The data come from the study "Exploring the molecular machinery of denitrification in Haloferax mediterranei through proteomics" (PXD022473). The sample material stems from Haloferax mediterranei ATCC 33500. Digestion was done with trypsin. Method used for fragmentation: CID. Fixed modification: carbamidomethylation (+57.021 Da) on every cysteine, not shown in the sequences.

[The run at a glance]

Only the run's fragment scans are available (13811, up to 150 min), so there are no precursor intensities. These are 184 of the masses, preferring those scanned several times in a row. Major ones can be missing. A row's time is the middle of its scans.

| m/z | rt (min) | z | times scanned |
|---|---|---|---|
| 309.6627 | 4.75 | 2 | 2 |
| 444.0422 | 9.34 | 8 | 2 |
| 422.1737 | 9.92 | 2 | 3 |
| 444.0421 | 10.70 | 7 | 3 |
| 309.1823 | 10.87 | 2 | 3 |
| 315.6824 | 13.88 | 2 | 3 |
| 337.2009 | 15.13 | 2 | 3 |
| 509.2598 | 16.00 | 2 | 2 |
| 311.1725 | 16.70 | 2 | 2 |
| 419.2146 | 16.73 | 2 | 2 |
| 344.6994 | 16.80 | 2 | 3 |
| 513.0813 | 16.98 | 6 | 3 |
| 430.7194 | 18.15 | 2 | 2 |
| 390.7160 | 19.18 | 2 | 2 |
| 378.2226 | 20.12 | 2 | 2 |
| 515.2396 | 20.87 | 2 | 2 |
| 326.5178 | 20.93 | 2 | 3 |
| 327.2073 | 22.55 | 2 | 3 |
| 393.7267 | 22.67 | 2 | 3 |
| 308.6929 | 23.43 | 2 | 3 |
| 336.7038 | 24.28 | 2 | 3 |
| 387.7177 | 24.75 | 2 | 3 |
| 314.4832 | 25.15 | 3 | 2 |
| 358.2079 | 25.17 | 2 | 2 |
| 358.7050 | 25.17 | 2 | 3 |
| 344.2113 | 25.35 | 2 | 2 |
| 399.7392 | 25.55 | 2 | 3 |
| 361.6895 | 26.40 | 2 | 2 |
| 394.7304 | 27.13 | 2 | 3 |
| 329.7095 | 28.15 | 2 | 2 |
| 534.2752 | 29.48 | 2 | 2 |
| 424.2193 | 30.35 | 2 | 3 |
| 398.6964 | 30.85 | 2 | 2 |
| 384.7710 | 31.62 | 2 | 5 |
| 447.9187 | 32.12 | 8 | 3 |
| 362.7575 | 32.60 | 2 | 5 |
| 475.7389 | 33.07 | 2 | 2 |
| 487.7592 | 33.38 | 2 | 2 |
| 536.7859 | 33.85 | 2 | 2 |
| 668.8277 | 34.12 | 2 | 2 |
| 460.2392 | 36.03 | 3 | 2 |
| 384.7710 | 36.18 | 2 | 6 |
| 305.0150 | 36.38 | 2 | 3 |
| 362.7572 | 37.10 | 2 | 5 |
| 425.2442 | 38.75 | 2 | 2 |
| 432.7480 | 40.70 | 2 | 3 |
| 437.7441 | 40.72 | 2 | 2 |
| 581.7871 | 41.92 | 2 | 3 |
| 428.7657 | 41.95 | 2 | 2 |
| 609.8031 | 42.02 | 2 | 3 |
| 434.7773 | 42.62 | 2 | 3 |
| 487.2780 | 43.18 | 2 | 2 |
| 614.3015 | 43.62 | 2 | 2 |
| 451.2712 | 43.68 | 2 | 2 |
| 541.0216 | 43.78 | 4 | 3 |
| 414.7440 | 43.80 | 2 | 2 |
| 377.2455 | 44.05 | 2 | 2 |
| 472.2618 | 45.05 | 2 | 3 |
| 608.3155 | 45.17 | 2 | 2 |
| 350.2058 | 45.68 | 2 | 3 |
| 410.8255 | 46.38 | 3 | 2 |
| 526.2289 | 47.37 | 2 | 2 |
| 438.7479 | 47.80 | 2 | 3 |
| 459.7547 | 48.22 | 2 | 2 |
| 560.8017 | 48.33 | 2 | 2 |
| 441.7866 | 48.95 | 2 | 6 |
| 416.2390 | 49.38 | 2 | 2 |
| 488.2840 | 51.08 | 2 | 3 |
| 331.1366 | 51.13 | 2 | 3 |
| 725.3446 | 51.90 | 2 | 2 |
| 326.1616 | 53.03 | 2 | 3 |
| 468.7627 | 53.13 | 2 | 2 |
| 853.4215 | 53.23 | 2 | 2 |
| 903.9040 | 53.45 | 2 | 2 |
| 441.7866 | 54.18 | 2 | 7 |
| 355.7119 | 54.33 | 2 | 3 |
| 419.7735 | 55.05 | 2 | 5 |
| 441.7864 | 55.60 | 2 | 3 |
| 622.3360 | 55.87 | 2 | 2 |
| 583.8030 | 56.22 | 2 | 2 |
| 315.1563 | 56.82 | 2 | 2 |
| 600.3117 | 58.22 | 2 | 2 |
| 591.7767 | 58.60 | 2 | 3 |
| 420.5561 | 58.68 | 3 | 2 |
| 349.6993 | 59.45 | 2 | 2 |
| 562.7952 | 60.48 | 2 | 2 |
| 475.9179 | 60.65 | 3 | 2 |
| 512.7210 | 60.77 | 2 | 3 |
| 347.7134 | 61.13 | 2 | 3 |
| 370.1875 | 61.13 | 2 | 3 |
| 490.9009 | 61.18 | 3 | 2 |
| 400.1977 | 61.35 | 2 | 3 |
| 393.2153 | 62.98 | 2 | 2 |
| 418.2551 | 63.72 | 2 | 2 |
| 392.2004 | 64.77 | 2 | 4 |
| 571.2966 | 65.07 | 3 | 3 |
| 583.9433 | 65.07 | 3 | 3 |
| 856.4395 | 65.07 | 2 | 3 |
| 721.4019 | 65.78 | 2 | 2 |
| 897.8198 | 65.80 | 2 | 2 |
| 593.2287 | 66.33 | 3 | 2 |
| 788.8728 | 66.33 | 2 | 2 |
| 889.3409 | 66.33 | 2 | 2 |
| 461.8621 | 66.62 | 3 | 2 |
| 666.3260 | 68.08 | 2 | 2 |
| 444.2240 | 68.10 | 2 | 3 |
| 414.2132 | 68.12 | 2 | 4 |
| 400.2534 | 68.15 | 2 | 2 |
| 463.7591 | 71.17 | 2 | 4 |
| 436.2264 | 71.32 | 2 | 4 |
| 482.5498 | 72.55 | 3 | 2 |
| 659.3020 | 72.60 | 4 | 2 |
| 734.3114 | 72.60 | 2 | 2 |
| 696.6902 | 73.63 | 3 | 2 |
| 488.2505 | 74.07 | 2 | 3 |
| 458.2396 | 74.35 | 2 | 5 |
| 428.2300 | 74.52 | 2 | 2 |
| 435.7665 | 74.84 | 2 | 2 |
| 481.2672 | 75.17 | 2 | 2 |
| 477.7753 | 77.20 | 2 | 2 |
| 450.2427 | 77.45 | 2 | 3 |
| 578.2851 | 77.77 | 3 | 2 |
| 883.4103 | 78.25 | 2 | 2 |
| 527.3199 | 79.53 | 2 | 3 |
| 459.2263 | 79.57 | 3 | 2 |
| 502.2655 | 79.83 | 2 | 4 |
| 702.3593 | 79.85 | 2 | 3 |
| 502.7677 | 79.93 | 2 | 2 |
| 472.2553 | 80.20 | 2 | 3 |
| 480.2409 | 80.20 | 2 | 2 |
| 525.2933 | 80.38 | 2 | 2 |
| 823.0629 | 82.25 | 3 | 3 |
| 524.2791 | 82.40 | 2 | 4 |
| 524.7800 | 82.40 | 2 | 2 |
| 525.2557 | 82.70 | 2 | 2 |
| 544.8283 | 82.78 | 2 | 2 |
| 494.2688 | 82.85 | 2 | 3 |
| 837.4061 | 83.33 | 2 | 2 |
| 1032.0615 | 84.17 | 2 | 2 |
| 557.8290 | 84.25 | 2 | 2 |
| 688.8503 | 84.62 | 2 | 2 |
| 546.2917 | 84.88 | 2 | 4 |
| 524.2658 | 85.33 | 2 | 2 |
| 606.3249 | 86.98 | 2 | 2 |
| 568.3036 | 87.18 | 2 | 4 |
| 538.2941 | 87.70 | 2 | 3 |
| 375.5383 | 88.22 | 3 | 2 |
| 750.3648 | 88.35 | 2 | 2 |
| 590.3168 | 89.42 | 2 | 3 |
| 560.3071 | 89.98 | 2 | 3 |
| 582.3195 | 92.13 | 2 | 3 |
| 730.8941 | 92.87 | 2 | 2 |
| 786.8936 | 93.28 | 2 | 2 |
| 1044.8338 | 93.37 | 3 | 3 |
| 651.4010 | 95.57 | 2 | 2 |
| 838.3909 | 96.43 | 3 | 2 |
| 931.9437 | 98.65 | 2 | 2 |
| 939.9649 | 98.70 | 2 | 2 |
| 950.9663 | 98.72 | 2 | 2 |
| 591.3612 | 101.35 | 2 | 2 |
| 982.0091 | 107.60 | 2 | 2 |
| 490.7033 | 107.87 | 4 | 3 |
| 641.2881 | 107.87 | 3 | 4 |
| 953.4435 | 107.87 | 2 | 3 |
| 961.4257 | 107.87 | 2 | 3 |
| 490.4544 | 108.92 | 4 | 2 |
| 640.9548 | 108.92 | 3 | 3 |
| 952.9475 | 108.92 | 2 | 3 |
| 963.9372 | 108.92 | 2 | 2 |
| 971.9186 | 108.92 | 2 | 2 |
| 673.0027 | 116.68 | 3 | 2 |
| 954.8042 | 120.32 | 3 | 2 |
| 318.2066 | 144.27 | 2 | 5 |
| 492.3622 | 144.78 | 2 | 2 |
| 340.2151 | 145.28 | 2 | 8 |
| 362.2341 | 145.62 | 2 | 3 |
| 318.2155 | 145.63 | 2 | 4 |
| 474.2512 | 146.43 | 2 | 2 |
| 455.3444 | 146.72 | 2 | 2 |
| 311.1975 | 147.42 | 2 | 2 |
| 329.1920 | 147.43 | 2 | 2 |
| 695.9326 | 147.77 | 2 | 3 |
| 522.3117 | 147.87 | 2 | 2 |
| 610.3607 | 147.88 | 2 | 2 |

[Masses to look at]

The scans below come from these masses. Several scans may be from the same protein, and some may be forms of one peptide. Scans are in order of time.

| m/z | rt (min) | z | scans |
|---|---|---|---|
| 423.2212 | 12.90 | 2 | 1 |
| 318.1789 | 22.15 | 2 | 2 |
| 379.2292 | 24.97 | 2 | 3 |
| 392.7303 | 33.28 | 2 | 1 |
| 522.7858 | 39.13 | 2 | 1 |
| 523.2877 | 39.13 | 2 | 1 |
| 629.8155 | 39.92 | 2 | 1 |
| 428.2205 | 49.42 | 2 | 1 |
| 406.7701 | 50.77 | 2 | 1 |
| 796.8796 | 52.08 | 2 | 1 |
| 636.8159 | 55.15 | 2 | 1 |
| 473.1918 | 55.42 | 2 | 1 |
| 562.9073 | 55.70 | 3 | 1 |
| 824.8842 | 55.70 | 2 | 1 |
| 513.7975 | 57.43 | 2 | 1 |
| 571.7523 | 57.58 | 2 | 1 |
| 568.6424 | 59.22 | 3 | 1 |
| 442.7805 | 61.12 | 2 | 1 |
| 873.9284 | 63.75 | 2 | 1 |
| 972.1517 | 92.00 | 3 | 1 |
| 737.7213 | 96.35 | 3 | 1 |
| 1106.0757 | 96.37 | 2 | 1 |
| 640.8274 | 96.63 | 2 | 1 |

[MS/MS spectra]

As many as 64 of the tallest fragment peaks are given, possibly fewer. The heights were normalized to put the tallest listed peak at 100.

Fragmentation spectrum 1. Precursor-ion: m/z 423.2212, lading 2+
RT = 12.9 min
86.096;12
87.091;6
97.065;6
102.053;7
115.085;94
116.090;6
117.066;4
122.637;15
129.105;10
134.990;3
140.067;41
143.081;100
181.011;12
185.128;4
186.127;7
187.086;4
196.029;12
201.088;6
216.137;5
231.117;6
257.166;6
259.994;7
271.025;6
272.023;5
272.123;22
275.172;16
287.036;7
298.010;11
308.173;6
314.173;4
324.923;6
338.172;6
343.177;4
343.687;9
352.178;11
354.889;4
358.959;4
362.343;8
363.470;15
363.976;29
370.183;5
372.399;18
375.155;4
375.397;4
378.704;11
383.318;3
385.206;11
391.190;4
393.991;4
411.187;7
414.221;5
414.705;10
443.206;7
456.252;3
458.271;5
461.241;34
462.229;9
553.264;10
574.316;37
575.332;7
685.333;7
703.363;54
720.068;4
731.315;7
Sequence: AAELADAGK
Est. probability: 95%
From: PTS sugar transporter subunit IIC (ptsB, I3R4V6)
Ion assignments: [(86.10, "L/I immonium"), (102.05, "E immonium"), (115.09, "a2"), (116.09, "a2 13C"), (143.08, "b2"), (185.13, "int LA"), (187.09, "y4-NH3²⁺"), (231.12, "y5²⁺"), (272.12, "b3"), (275.17, "y3"), (343.18, "y7-H2O²⁺"), (352.18, "y7²⁺"), (378.70, "y8-H2O²⁺"), (385.21, "b4"), (414.22, "parent-H2O²⁺"), (414.71, "parent-NH3²⁺"), (456.25, "b5"), (461.24, "y5"), (553.26, "b6-H2O"), (574.32, "y6"), (703.36, "y7")]

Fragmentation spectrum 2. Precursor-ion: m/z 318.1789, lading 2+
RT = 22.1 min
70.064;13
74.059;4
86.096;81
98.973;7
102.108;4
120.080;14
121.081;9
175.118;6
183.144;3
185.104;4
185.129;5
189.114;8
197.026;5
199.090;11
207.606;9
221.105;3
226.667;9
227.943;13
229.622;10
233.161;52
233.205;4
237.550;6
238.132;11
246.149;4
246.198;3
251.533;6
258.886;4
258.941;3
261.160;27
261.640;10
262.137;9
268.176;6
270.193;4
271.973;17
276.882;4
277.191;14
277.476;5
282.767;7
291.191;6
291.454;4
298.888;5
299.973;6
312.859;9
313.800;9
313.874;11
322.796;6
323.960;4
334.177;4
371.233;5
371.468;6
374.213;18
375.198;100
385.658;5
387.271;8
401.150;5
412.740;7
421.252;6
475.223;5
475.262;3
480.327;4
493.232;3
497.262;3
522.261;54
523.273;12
Sequence: unidentified

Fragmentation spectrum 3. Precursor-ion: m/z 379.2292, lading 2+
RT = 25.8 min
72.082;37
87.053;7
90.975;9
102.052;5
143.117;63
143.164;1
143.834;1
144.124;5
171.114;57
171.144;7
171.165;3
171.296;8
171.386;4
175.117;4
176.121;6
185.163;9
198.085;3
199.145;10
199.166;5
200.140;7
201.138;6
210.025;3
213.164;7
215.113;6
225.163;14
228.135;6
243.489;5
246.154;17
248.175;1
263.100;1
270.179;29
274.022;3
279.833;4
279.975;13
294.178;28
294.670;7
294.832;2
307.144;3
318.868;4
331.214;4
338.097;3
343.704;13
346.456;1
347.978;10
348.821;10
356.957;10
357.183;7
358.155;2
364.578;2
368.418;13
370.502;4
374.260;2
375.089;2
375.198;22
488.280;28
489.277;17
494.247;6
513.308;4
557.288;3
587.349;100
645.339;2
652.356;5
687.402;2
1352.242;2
Sequence: AVVLEAR
Est. probability: 98%
From: Bifunctional nuclease family protein (HFX_1613, I3R509)
Ion assignments: [(72.08, "V immonium"), (143.12, "a2"), (171.11, "b2"), (175.12, "y1"), (199.15, "int VV"), (246.15, "y2"), (270.18, "b3"), (294.18, "y5²⁺"), (357.18, "y3-H2O"), (375.20, "y3"), (488.28, "y4"), (587.35, "y5")]

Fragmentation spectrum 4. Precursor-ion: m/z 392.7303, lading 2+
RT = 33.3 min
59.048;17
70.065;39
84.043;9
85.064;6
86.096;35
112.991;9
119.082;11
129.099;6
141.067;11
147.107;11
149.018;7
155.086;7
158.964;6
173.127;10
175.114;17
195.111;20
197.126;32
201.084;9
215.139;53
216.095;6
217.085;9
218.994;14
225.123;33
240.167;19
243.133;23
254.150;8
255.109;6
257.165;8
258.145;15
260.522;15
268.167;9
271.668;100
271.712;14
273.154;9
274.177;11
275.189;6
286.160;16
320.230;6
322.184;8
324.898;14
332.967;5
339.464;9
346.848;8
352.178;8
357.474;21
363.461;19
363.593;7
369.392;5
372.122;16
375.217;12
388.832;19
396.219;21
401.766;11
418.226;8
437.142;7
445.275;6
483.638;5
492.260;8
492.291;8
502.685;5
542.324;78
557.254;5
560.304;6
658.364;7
Sequence: unidentified

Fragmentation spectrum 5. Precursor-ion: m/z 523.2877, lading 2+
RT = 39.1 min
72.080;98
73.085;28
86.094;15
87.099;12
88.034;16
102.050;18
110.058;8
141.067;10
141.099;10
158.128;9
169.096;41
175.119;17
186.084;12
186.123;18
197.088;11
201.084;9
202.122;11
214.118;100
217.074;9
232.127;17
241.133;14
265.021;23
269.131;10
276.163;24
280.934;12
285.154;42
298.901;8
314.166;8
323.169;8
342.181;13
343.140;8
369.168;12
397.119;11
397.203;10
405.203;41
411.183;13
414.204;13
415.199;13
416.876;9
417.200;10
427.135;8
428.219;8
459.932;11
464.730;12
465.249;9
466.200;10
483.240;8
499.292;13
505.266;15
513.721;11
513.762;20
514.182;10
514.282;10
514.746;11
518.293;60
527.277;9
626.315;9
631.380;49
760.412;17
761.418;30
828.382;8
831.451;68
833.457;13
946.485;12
Sequence: VNAELIETR at M+1
Est. probability: 99%
From: YhbY family RNA-binding protein (HFX_1178, I3R3T1)
Ion assignments: [(72.08, "V immonium"), (86.09, "L/I immonium"), (175.12, "y1"), (186.08, "int NA"), (186.12, "a2"), (197.09, "b2-NH3"), (201.08, "int AE"), (214.12, "b2"), (276.16, "y2"), (285.15, "b3"), (314.17, "int AEL"), (405.20, "y3"), (414.20, "b4"), (464.73, "y8-NH3²⁺"), (514.28, "parent-NH3²⁺"), (518.29, "y4"), (527.28, "b5"), (631.38, "y5"), (760.41, "y6"), (761.42, "y6 13C"), (831.45, "y7")]

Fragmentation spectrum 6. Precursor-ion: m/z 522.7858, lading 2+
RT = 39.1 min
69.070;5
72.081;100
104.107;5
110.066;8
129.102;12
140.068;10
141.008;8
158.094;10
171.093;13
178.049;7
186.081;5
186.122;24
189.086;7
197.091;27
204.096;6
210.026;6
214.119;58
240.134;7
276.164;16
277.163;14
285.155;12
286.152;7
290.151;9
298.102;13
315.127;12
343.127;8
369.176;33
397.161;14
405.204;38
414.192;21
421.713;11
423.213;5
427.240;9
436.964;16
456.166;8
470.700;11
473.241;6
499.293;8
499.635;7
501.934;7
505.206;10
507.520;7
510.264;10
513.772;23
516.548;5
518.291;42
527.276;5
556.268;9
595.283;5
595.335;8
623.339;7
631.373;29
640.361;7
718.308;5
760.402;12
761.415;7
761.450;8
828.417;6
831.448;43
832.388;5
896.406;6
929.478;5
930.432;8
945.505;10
Sequence: VNAELIETR
Est. probability: 99%
From: YhbY family RNA-binding protein (HFX_1178, I3R3T1)
Ion assignments: [(72.08, "V immonium"), (158.09, "y1-NH3"), (186.12, "a2"), (197.09, "b2-NH3"), (214.12, "b2"), (276.16, "y2"), (285.16, "b3"), (315.13, "int NAE"), (397.16, "b4-NH3"), (405.20, "y3"), (414.19, "b4"), (473.24, "y8²⁺"), (513.77, "parent-H2O²⁺"), (518.29, "y4"), (527.28, "b5"), (623.34, "b6-NH3"), (631.37, "y5"), (640.36, "b6"), (760.40, "y6"), (831.45, "y7"), (945.51, "y8")]

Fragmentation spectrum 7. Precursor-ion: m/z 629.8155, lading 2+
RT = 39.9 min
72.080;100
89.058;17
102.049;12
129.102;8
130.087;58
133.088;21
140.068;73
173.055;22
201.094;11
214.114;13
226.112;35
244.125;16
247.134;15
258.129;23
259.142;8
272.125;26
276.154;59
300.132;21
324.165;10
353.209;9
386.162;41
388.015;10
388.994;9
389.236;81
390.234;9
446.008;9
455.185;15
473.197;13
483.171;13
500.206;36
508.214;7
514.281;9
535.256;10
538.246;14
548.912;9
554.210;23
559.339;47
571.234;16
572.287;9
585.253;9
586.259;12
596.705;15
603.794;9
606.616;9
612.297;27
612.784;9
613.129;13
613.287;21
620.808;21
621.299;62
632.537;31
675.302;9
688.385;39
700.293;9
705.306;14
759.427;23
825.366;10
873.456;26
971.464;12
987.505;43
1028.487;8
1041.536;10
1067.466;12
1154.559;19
Sequence: DGVNNAEAVIEK
Est. probability: 99%
From: PTS sugar transporter subunit IIC (ptsB, I3R4V6)
Ion assignments: [(72.08, "V immonium"), (129.10, "y1-H2O"), (130.09, "y1-NH3"), (173.06, "b2"), (244.13, "a3"), (272.13, "b3"), (276.15, "y2"), (386.16, "b4"), (389.24, "y3"), (500.21, "b5"), (554.21, "b6-NH3"), (559.34, "y5"), (571.23, "b6"), (620.81, "parent-H2O²⁺"), (621.30, "parent-NH3²⁺"), (688.39, "y6"), (700.29, "b7"), (759.43, "y7"), (873.46, "y8"), (987.51, "y9")]

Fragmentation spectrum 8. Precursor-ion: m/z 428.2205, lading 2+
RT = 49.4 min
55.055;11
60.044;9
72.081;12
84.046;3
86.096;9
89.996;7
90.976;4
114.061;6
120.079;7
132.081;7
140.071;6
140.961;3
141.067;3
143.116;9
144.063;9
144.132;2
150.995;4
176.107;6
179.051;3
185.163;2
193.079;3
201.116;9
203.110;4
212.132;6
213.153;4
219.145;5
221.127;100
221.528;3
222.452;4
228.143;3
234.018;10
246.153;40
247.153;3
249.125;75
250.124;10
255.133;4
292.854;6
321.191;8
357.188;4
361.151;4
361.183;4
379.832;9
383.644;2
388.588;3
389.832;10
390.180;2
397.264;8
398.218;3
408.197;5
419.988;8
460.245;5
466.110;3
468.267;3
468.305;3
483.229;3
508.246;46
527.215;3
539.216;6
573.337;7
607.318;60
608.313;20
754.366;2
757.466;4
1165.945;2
Sequence: TFVFDAR
Est. probability: 85%
From: Bifunctional nuclease family protein (HFX_1613, I3R509)
Ion assignments: [(72.08, "V immonium"), (120.08, "F immonium"), (221.13, "a2"), (228.14, "y2-H2O"), (246.15, "y2"), (249.13, "b2"), (361.18, "y3"), (508.25, "y4"), (607.32, "y5")]

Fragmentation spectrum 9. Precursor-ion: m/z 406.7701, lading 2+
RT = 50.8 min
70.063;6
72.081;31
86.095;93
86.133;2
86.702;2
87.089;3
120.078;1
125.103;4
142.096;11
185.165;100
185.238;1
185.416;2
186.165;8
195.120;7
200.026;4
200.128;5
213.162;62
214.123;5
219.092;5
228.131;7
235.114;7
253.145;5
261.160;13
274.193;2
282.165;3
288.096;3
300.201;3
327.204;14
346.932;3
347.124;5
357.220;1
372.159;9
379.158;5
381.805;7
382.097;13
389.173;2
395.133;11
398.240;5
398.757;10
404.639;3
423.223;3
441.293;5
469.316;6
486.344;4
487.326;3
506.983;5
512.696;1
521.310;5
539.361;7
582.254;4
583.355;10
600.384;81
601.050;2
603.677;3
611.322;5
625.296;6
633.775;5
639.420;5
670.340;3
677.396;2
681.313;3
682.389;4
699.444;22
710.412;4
Sequence: LVNLVVR
Est. probability: 70%
From: EthD family reductase (HFX_6351, I3RB62), if the peptide is right
Ion assignments: [(72.08, "V immonium"), (86.10, "L/I immonium"), (185.17, "a2"), (213.16, "b2"), (274.19, "y2"), (327.20, "b3"), (469.32, "y4-NH3"), (486.34, "y4"), (539.36, "b5"), (583.36, "y5-NH3"), (600.38, "y5"), (699.44, "y6")]

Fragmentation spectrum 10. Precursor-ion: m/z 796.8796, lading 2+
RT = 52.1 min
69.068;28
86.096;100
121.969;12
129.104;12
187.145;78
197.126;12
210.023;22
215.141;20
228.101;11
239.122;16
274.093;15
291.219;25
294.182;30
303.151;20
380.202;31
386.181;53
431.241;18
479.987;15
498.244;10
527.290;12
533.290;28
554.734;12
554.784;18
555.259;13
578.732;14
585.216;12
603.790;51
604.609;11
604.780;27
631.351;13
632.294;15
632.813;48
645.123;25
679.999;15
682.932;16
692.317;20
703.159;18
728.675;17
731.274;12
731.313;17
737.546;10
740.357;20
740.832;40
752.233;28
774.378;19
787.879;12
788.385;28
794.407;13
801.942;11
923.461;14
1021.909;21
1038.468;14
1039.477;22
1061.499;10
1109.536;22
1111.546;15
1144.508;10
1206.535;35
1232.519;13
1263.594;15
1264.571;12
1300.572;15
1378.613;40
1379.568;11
Sequence: ITDGPADEYVTHFK
Est. probability: 99%
From: (2Fe-2S)-binding protein (fdx, I3R5R2)
Ion assignments: [(86.10, "L/I immonium"), (187.15, "a2"), (197.13, "b2-H2O"), (215.14, "b2"), (294.18, "y2"), (386.18, "int THF"), (431.24, "y3"), (555.26, "y9²⁺"), (603.79, "y10²⁺"), (631.35, "y5"), (632.29, "y11²⁺"), (787.88, "parent-H2O²⁺"), (788.39, "parent-NH3²⁺"), (794.41, "y6"), (923.46, "y7"), (1038.47, "y8"), (1061.50, "b10"), (1109.54, "y9"), (1144.51, "b11-H2O"), (1263.59, "y11"), (1378.61, "y12")]

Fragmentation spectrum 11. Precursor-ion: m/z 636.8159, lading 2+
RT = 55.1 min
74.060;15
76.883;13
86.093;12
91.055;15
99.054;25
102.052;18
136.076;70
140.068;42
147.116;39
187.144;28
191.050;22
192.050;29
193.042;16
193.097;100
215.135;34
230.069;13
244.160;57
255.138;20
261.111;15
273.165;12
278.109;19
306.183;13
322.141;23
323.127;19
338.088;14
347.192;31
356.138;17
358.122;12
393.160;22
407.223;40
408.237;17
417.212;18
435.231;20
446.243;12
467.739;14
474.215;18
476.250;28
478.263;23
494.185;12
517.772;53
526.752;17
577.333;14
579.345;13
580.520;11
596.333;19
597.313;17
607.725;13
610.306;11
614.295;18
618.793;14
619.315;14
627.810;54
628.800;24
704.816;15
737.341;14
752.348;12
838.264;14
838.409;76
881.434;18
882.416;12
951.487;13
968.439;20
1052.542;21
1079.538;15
Sequence: GYTLTCVAYPK
Est. probability: 99%
From: (2Fe-2S)-binding protein (fdx, I3R5R2)
Ion assignments: [(74.06, "T immonium"), (136.08, "Y immonium"), (193.10, "a2"), (322.14, "b3"), (407.22, "y3"), (417.21, "b4-H2O"), (467.74, "y8-NH3²⁺"), (476.25, "y8²⁺"), (478.26, "y4"), (517.77, "y9-H2O²⁺"), (577.33, "y5"), (627.81, "parent-H2O²⁺"), (838.41, "y7"), (951.49, "y8"), (1052.54, "y9")]

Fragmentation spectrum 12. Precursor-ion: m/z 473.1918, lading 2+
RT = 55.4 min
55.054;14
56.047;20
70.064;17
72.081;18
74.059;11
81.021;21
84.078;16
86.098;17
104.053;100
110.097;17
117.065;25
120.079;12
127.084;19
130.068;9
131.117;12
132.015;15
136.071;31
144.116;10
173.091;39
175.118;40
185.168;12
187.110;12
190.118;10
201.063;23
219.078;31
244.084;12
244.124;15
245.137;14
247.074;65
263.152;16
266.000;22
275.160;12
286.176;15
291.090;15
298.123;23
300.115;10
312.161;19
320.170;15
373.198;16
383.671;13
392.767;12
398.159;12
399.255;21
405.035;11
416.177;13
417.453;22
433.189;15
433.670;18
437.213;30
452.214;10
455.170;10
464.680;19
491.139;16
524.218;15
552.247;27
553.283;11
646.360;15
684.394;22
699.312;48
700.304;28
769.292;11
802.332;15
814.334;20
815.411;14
Sequence: MDFDFDR
Est. probability: 85%
From: Endoglucanase (frvX, I3R2Q9)
Ion assignments: [(104.05, "M immonium"), (120.08, "F immonium"), (175.12, "y1"), (219.08, "a2"), (247.07, "b2"), (437.21, "y3"), (464.68, "parent-NH3²⁺"), (552.25, "y4"), (699.31, "y5"), (814.33, "y6")]

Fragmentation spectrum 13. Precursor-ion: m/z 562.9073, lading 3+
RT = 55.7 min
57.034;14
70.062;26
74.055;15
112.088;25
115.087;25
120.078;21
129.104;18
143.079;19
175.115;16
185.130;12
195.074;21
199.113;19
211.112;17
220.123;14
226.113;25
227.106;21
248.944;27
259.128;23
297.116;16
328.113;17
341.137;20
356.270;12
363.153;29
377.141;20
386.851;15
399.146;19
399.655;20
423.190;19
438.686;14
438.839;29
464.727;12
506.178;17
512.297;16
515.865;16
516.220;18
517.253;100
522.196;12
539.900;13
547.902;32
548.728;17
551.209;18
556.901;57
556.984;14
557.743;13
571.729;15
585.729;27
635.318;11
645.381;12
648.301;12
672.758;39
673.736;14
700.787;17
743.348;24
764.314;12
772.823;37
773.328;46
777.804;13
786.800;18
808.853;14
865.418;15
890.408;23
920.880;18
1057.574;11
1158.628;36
Sequence: AATVAETDFPEPMNR with a calcium ion in place of two protons (+37.947 Da); the site is not settled
Est. probability: 40%
From: (2Fe-2S)-binding protein (fdx, I3R5R2), if the peptide is right
Ion assignments: [(70.06, "P immonium"), (115.09, "a2"), (120.08, "F immonium"), (143.08, "b2"), (175.12, "y1"), (226.11, "b3-H2O"), (259.13, "y4²⁺"), (517.25, "y4"), (522.20, "y8²⁺"), (556.90, "parent-H2O³⁺"), (672.76, "y11²⁺"), (743.35, "y6"), (764.31, "y13-NH3²⁺"), (772.82, "y13²⁺"), (773.33, "y13²⁺ 13C"), (890.41, "y7")]

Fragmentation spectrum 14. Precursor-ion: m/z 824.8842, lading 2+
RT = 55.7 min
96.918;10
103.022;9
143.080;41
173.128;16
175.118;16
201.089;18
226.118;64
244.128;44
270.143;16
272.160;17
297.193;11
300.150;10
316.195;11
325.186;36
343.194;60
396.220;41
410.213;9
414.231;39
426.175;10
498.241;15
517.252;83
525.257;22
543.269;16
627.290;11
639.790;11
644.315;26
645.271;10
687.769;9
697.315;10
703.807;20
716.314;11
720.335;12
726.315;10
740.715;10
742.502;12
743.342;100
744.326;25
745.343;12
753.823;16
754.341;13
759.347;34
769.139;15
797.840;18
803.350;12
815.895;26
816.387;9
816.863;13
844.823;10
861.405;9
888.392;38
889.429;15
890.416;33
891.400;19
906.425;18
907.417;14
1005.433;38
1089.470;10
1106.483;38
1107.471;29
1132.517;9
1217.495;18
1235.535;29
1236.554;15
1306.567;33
Sequence: AATVAETDFPEPMNR
Est. probability: 99%
From: (2Fe-2S)-binding protein (fdx, I3R5R2)
Ion assignments: [(143.08, "b2"), (175.12, "y1"), (226.12, "b3-H2O"), (244.13, "b3"), (272.16, "int ATV"), (325.19, "b4-H2O"), (343.19, "b4"), (396.22, "b5-H2O"), (414.23, "b5"), (517.25, "y4"), (525.26, "b6-H2O"), (543.27, "b6"), (644.32, "b7"), (645.27, "y11-NH3²⁺"), (726.32, "y6-NH3"), (743.34, "y6"), (745.34, "y13-NH3²⁺"), (759.35, "b8"), (888.39, "b9-H2O"), (890.42, "y7"), (906.43, "b9"), (1005.43, "y8"), (1089.47, "y9-NH3"), (1106.48, "y9"), (1132.52, "b11"), (1217.50, "y10-H2O"), (1235.54, "y10"), (1306.57, "y11")]

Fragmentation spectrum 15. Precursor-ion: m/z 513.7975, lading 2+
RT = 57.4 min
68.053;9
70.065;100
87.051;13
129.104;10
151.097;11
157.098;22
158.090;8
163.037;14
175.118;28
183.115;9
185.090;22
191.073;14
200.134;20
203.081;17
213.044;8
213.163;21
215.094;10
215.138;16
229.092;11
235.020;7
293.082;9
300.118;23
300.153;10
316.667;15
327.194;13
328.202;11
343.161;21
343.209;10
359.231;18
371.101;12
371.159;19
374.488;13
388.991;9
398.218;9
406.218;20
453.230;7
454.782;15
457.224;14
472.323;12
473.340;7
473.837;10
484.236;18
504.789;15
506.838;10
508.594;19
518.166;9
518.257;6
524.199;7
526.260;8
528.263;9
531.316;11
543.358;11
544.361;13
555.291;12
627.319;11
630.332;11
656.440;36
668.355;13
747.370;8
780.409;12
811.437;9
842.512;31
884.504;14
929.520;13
Sequence: PSDAIALAIR
Est. probability: 99%
From: Bifunctional nuclease family protein (HFX_1613, I3R509)
Ion assignments: [(70.07, "P immonium"), (157.10, "a2"), (158.09, "y1-NH3"), (175.12, "y1"), (185.09, "b2"), (300.12, "b3"), (300.15, "int DAI"), (343.16, "a4"), (371.16, "b4"), (472.32, "y4"), (484.24, "b5"), (504.79, "parent-H2O²⁺"), (543.36, "y5"), (656.44, "y6"), (668.36, "b7"), (842.51, "y8")]

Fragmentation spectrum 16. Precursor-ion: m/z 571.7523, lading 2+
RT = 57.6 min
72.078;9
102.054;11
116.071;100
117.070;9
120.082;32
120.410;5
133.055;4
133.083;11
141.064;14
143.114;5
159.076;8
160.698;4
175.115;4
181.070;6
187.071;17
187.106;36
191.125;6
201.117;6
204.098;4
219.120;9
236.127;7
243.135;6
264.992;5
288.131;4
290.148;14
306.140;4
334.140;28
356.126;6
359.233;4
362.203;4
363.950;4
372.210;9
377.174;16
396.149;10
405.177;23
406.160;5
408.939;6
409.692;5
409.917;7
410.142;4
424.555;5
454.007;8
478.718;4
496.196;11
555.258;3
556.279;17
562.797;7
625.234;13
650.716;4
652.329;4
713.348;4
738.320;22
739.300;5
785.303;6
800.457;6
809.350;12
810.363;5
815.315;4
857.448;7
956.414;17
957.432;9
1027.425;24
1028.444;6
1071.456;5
Sequence: ADFAIETGEAP with a sodium ion in place of a proton (+21.982 Da); the site is not settled
Est. probability: 90%
From: (2Fe-2S)-binding protein (fdx, I3R5R2)
Ion assignments: [(102.05, "E immonium"), (116.07, "y1"), (120.08, "F immonium"), (159.08, "a2"), (187.07, "b2"), (187.11, "y2"), (306.14, "a3"), (334.14, "b3"), (405.18, "b4"), (496.20, "y5"), (625.23, "y6"), (738.32, "y7"), (809.35, "y8"), (956.41, "b9"), (1027.43, "b10"), (1071.46, "y10")]

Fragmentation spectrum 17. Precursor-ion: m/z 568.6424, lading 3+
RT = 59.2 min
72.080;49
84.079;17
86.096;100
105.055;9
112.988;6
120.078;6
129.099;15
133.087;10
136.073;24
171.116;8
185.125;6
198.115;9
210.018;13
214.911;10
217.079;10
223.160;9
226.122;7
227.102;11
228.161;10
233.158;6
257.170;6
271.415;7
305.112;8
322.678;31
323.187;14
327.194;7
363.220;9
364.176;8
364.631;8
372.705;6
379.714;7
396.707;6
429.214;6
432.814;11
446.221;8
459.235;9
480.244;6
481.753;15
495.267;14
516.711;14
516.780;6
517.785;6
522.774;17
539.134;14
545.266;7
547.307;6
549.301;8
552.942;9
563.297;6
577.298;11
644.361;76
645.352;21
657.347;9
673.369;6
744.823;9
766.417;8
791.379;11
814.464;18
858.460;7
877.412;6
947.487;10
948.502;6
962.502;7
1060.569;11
Sequence: VKDAYVDVGLPAETVK
Est. probability: 90%
From: Endoglucanase (frvX, I3R2Q9)
Ion assignments: [(72.08, "V immonium"), (84.08, "K-NH3 immonium"), (86.10, "L/I immonium"), (136.07, "Y immonium"), (322.68, "y6²⁺"), (547.31, "y5"), (549.30, "a5"), (577.30, "b5"), (644.36, "y6"), (791.38, "b7"), (814.46, "y8"), (947.49, "b9"), (1060.57, "b10")]

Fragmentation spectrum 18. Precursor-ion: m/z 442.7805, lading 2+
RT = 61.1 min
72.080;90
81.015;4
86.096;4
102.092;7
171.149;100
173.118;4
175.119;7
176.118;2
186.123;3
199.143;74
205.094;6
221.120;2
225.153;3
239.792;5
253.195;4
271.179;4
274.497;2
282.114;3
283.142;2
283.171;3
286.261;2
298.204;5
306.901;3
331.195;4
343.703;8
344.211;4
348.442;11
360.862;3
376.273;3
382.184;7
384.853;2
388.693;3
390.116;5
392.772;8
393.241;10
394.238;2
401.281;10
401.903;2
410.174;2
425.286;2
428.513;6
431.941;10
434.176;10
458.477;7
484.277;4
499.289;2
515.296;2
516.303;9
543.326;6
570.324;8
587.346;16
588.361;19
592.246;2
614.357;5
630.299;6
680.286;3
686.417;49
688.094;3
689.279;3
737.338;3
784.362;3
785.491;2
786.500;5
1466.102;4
Sequence: VVVADLIR
Est. probability: 95%
From: NADP oxidoreductase (HFX_6295, I3RB07)
Ion assignments: [(72.08, "V immonium"), (86.10, "L/I immonium"), (171.15, "a2"), (175.12, "y1"), (199.14, "b2"), (271.18, "y2-NH3"), (393.24, "y7²⁺"), (401.28, "y3"), (484.28, "b5"), (499.29, "y4-NH3"), (516.30, "y4"), (570.32, "y5-NH3"), (587.35, "y5"), (686.42, "y6"), (785.49, "y7")]

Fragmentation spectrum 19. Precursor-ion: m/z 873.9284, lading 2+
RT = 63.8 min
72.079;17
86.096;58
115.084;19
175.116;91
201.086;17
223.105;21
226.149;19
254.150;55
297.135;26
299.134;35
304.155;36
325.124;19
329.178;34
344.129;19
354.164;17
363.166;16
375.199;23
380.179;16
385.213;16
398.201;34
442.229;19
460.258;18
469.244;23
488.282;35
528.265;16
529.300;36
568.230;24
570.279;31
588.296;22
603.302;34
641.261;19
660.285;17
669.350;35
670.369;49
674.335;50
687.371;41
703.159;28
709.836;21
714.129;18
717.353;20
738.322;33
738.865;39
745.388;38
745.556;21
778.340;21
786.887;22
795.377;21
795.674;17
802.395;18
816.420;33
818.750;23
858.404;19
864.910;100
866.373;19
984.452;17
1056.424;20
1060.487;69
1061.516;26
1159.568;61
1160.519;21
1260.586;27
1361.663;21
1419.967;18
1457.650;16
Sequence: ASLGGTTVDEAAADLAER
Est. probability: 99%
From: YhbY family RNA-binding protein (HFX_1178, I3R3T1)
Ion assignments: [(72.08, "V immonium"), (86.10, "L/I immonium"), (175.12, "y1"), (201.09, "int EA"), (254.15, "b3-H2O"), (329.18, "b4"), (375.20, "y3"), (469.24, "b6-H2O"), (488.28, "y4"), (570.28, "b7-H2O"), (588.30, "b7"), (603.30, "y5"), (669.35, "b8-H2O"), (674.34, "y6"), (687.37, "b8"), (709.84, "y14²⁺"), (745.39, "y7"), (802.40, "b9"), (816.42, "y8"), (864.91, "parent-H2O²⁺"), (984.45, "b11-H2O"), (1060.49, "y10"), (1159.57, "y11"), (1260.59, "y12"), (1361.66, "y13")]

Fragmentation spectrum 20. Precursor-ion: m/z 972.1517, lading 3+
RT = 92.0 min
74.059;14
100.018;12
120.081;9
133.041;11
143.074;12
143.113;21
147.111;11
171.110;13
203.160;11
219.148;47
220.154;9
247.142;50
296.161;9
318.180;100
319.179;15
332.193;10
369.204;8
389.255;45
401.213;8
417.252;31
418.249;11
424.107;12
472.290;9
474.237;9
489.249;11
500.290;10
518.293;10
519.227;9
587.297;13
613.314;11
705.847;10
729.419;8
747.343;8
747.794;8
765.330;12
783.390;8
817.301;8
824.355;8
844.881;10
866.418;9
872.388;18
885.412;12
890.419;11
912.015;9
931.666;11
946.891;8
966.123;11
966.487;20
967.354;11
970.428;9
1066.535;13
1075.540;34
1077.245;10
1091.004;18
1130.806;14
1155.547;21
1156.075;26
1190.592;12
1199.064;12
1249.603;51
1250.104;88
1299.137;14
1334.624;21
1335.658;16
Sequence: FVAVTSCPTGIAHSQMAAENLLQIAER
Est. probability: 60%
From: PTS sugar transporter subunit IIC (ptsB, I3R4V6), if the peptide is right
Ion assignments: [(74.06, "T immonium"), (120.08, "F immonium"), (133.04, "C(cam) immonium"), (219.15, "a2"), (247.14, "b2"), (318.18, "b3"), (417.25, "b4"), (500.29, "b5-H2O"), (518.29, "b5"), (705.85, "b14-H2O²⁺"), (729.42, "y6"), (747.34, "b7-H2O"), (866.42, "y24³⁺"), (966.49, "parent-NH3³⁺"), (1066.54, "y20-H2O²⁺"), (1075.54, "y20²⁺"), (1155.55, "y21²⁺"), (1199.06, "y22²⁺"), (1249.60, "y23²⁺"), (1250.10, "y23²⁺ 13C"), (1299.14, "y24²⁺")]

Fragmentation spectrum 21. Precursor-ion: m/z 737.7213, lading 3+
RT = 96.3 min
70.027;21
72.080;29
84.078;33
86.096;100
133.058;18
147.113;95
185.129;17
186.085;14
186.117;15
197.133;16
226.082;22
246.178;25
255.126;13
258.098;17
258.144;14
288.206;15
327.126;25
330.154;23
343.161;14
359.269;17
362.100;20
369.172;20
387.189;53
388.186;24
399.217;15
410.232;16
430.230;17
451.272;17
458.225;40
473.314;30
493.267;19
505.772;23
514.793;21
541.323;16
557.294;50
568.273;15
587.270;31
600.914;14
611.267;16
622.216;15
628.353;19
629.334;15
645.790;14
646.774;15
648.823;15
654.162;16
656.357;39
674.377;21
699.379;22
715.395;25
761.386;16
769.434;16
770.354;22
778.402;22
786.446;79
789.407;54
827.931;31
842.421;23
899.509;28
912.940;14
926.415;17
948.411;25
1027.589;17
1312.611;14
Sequence: SGLEAVVGELNDQLANQNLVK
Est. probability: 99%
From: YhbY family RNA-binding protein (HFX_1178, I3R3T1)
Ion assignments: [(72.08, "V immonium"), (86.10, "L/I immonium"), (147.11, "y1"), (185.13, "int LA"), (186.09, "int AN"), (246.18, "y2"), (258.14, "b3"), (343.16, "int LND"), (359.27, "y3"), (369.17, "b4-H2O"), (387.19, "b4"), (430.23, "a5"), (458.23, "b5"), (473.31, "y4"), (557.29, "b6"), (656.36, "b7"), (769.43, "y7-NH3"), (778.40, "y14²⁺"), (786.45, "y7"), (827.93, "y15²⁺"), (842.42, "b9"), (1027.59, "y9")]

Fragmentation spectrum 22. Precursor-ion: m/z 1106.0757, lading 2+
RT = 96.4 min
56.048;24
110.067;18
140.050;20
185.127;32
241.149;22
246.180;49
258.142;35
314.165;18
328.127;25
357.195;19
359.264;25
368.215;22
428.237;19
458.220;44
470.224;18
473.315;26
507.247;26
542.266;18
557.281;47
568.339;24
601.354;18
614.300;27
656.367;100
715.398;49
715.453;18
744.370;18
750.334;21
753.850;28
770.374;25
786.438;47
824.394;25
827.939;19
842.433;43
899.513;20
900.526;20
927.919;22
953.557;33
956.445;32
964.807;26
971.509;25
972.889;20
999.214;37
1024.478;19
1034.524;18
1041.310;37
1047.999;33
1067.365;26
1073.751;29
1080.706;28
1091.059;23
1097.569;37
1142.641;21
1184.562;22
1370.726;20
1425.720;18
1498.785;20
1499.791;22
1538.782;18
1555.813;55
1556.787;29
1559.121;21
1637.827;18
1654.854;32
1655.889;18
Same neutral mass as scan 21, at another charge and at about the same time. The peaks in common include that scan's b5, b7, b9, y2, y3, y4, y7 and y15²⁺.
Sequence: SGLEAVVGELNDQLANQNLVK
Est. probability: 99%
From: YhbY family RNA-binding protein (HFX_1178, I3R3T1)
Ion assignments: [(246.18, "y2"), (258.14, "b3"), (359.26, "y3"), (458.22, "b5"), (473.32, "y4"), (656.37, "b7"), (715.40, "y6"), (786.44, "y7"), (827.94, "y15²⁺"), (842.43, "b9"), (1097.57, "parent-NH3²⁺"), (1184.56, "b12"), (1425.72, "b14"), (1498.79, "y13"), (1499.79, "y13 13C"), (1538.78, "y14-NH3"), (1555.81, "y14"), (1637.83, "y15-NH3"), (1654.85, "y15")]

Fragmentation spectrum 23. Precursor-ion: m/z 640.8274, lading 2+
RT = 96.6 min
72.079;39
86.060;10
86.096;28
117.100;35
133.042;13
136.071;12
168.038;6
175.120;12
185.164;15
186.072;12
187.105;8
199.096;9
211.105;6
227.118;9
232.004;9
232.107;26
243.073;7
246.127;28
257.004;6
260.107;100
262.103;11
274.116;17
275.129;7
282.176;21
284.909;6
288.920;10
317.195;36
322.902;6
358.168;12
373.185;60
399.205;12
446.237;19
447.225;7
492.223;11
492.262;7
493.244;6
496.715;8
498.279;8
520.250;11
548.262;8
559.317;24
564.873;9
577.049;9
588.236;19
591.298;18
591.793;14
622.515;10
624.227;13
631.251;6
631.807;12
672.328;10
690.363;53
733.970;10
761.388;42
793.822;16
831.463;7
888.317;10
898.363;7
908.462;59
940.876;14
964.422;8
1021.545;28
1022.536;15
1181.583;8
Sequence: VCLFAMLEAAR
Est. probability: 99%
From: Endoglucanase (frvX, I3R2Q9)
Ion assignments: [(72.08, "V immonium"), (86.10, "L/I immonium"), (133.04, "C(cam) immonium"), (175.12, "y1"), (232.11, "a2"), (260.11, "b2"), (317.20, "y3"), (373.19, "b3"), (446.24, "y4"), (492.26, "a4"), (520.25, "b4"), (559.32, "y5"), (591.30, "b5"), (690.36, "y6"), (761.39, "y7"), (908.46, "y8"), (1021.55, "y9"), (1181.58, "y10")]

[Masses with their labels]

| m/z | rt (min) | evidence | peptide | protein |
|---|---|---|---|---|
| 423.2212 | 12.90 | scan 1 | AAELADAGK | ptsB |
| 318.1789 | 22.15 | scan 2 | unknown | - |
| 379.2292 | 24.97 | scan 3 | AVVLEAR | Bifunctional nuclease family protein (I3R509) |
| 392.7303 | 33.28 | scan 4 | unknown | - |
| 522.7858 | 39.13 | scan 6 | VNAELIETR | YhbY family RNA-binding protein (I3R3T1) |
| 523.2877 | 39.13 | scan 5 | VNAELIETR at M+1 | YhbY family RNA-binding protein (I3R3T1) |
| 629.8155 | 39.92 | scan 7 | DGVNNAEAVIEK | ptsB |
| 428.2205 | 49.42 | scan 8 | TFVFDAR | Bifunctional nuclease family protein (I3R509) |
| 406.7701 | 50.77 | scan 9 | LVNLVVR (uncertain) | EthD family reductase (I3RB62), if the peptide is right |
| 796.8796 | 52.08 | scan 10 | ITDGPADEYVTHFK | fdx |
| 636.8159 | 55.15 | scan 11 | GYTLTCVAYPK | fdx |
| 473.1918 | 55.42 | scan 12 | MDFDFDR | frvX |
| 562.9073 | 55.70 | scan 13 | AATVAETDFPEPMNR plus a calcium ion in place of two protons (+37.947 Da), site not determined (only a guess) | fdx, if the peptide is right |
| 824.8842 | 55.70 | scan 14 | AATVAETDFPEPMNR | fdx |
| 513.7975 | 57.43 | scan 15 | PSDAIALAIR | Bifunctional nuclease family protein (I3R509) |
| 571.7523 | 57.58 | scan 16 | ADFAIETGEAP with a sodium ion in place of a proton (+21.982 Da) (unlocalised) | fdx |
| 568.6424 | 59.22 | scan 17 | VKDAYVDVGLPAETVK | frvX |
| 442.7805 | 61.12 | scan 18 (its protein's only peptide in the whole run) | VVVADLIR | NADP oxidoreductase (I3RB07) (rests on one peptide) |
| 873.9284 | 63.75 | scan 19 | ASLGGTTVDEAAADLAER | YhbY family RNA-binding protein (I3R3T1) |
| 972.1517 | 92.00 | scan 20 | FVAVTSCPTGIAHSQMAAENLLQIAER (uncertain) | ptsB, if the peptide is right |
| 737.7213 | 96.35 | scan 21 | SGLEAVVGELNDQLANQNLVK | YhbY family RNA-binding protein (I3R3T1) |
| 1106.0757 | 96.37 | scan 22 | SGLEAVVGELNDQLANQNLVK | YhbY family RNA-binding protein (I3R3T1) |
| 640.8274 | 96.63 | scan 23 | VCLFAMLEAAR | frvX |

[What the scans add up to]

- Scans 1 and 7: 2 peptides of PTS sugar transporter subunit IIC (ptsB, I3R4V6). These scans cover residues 84-104 of its 161 residues. Scan 20 may belong here too.
- Scans 3, 8 and 15: 3 peptides of Bifunctional nuclease family protein (HFX_1613, I3R509). These scans cover residues 23-29 and 103-119 of its 147 residues.
- Scans 5, 6, 19, 21 and 22: 3 peptides of YhbY family RNA-binding protein (HFX_1178, I3R3T1). These scans cover residues 22-42 and 48-74 of its 82 residues.
- Scans 10, 11, 14 and 16: 4 peptides of (2Fe-2S)-binding protein (fdx, I3R5R2). These scans cover residues 45-59, 148-161 and 173-194 of its 194 residues. Scan 13 may belong here too.
- Scans 12, 17 and 23: 3 peptides of Endoglucanase (frvX, I3R2Q9). These scans cover residues 1-7, 131-146 and 177-187 of its 348 residues.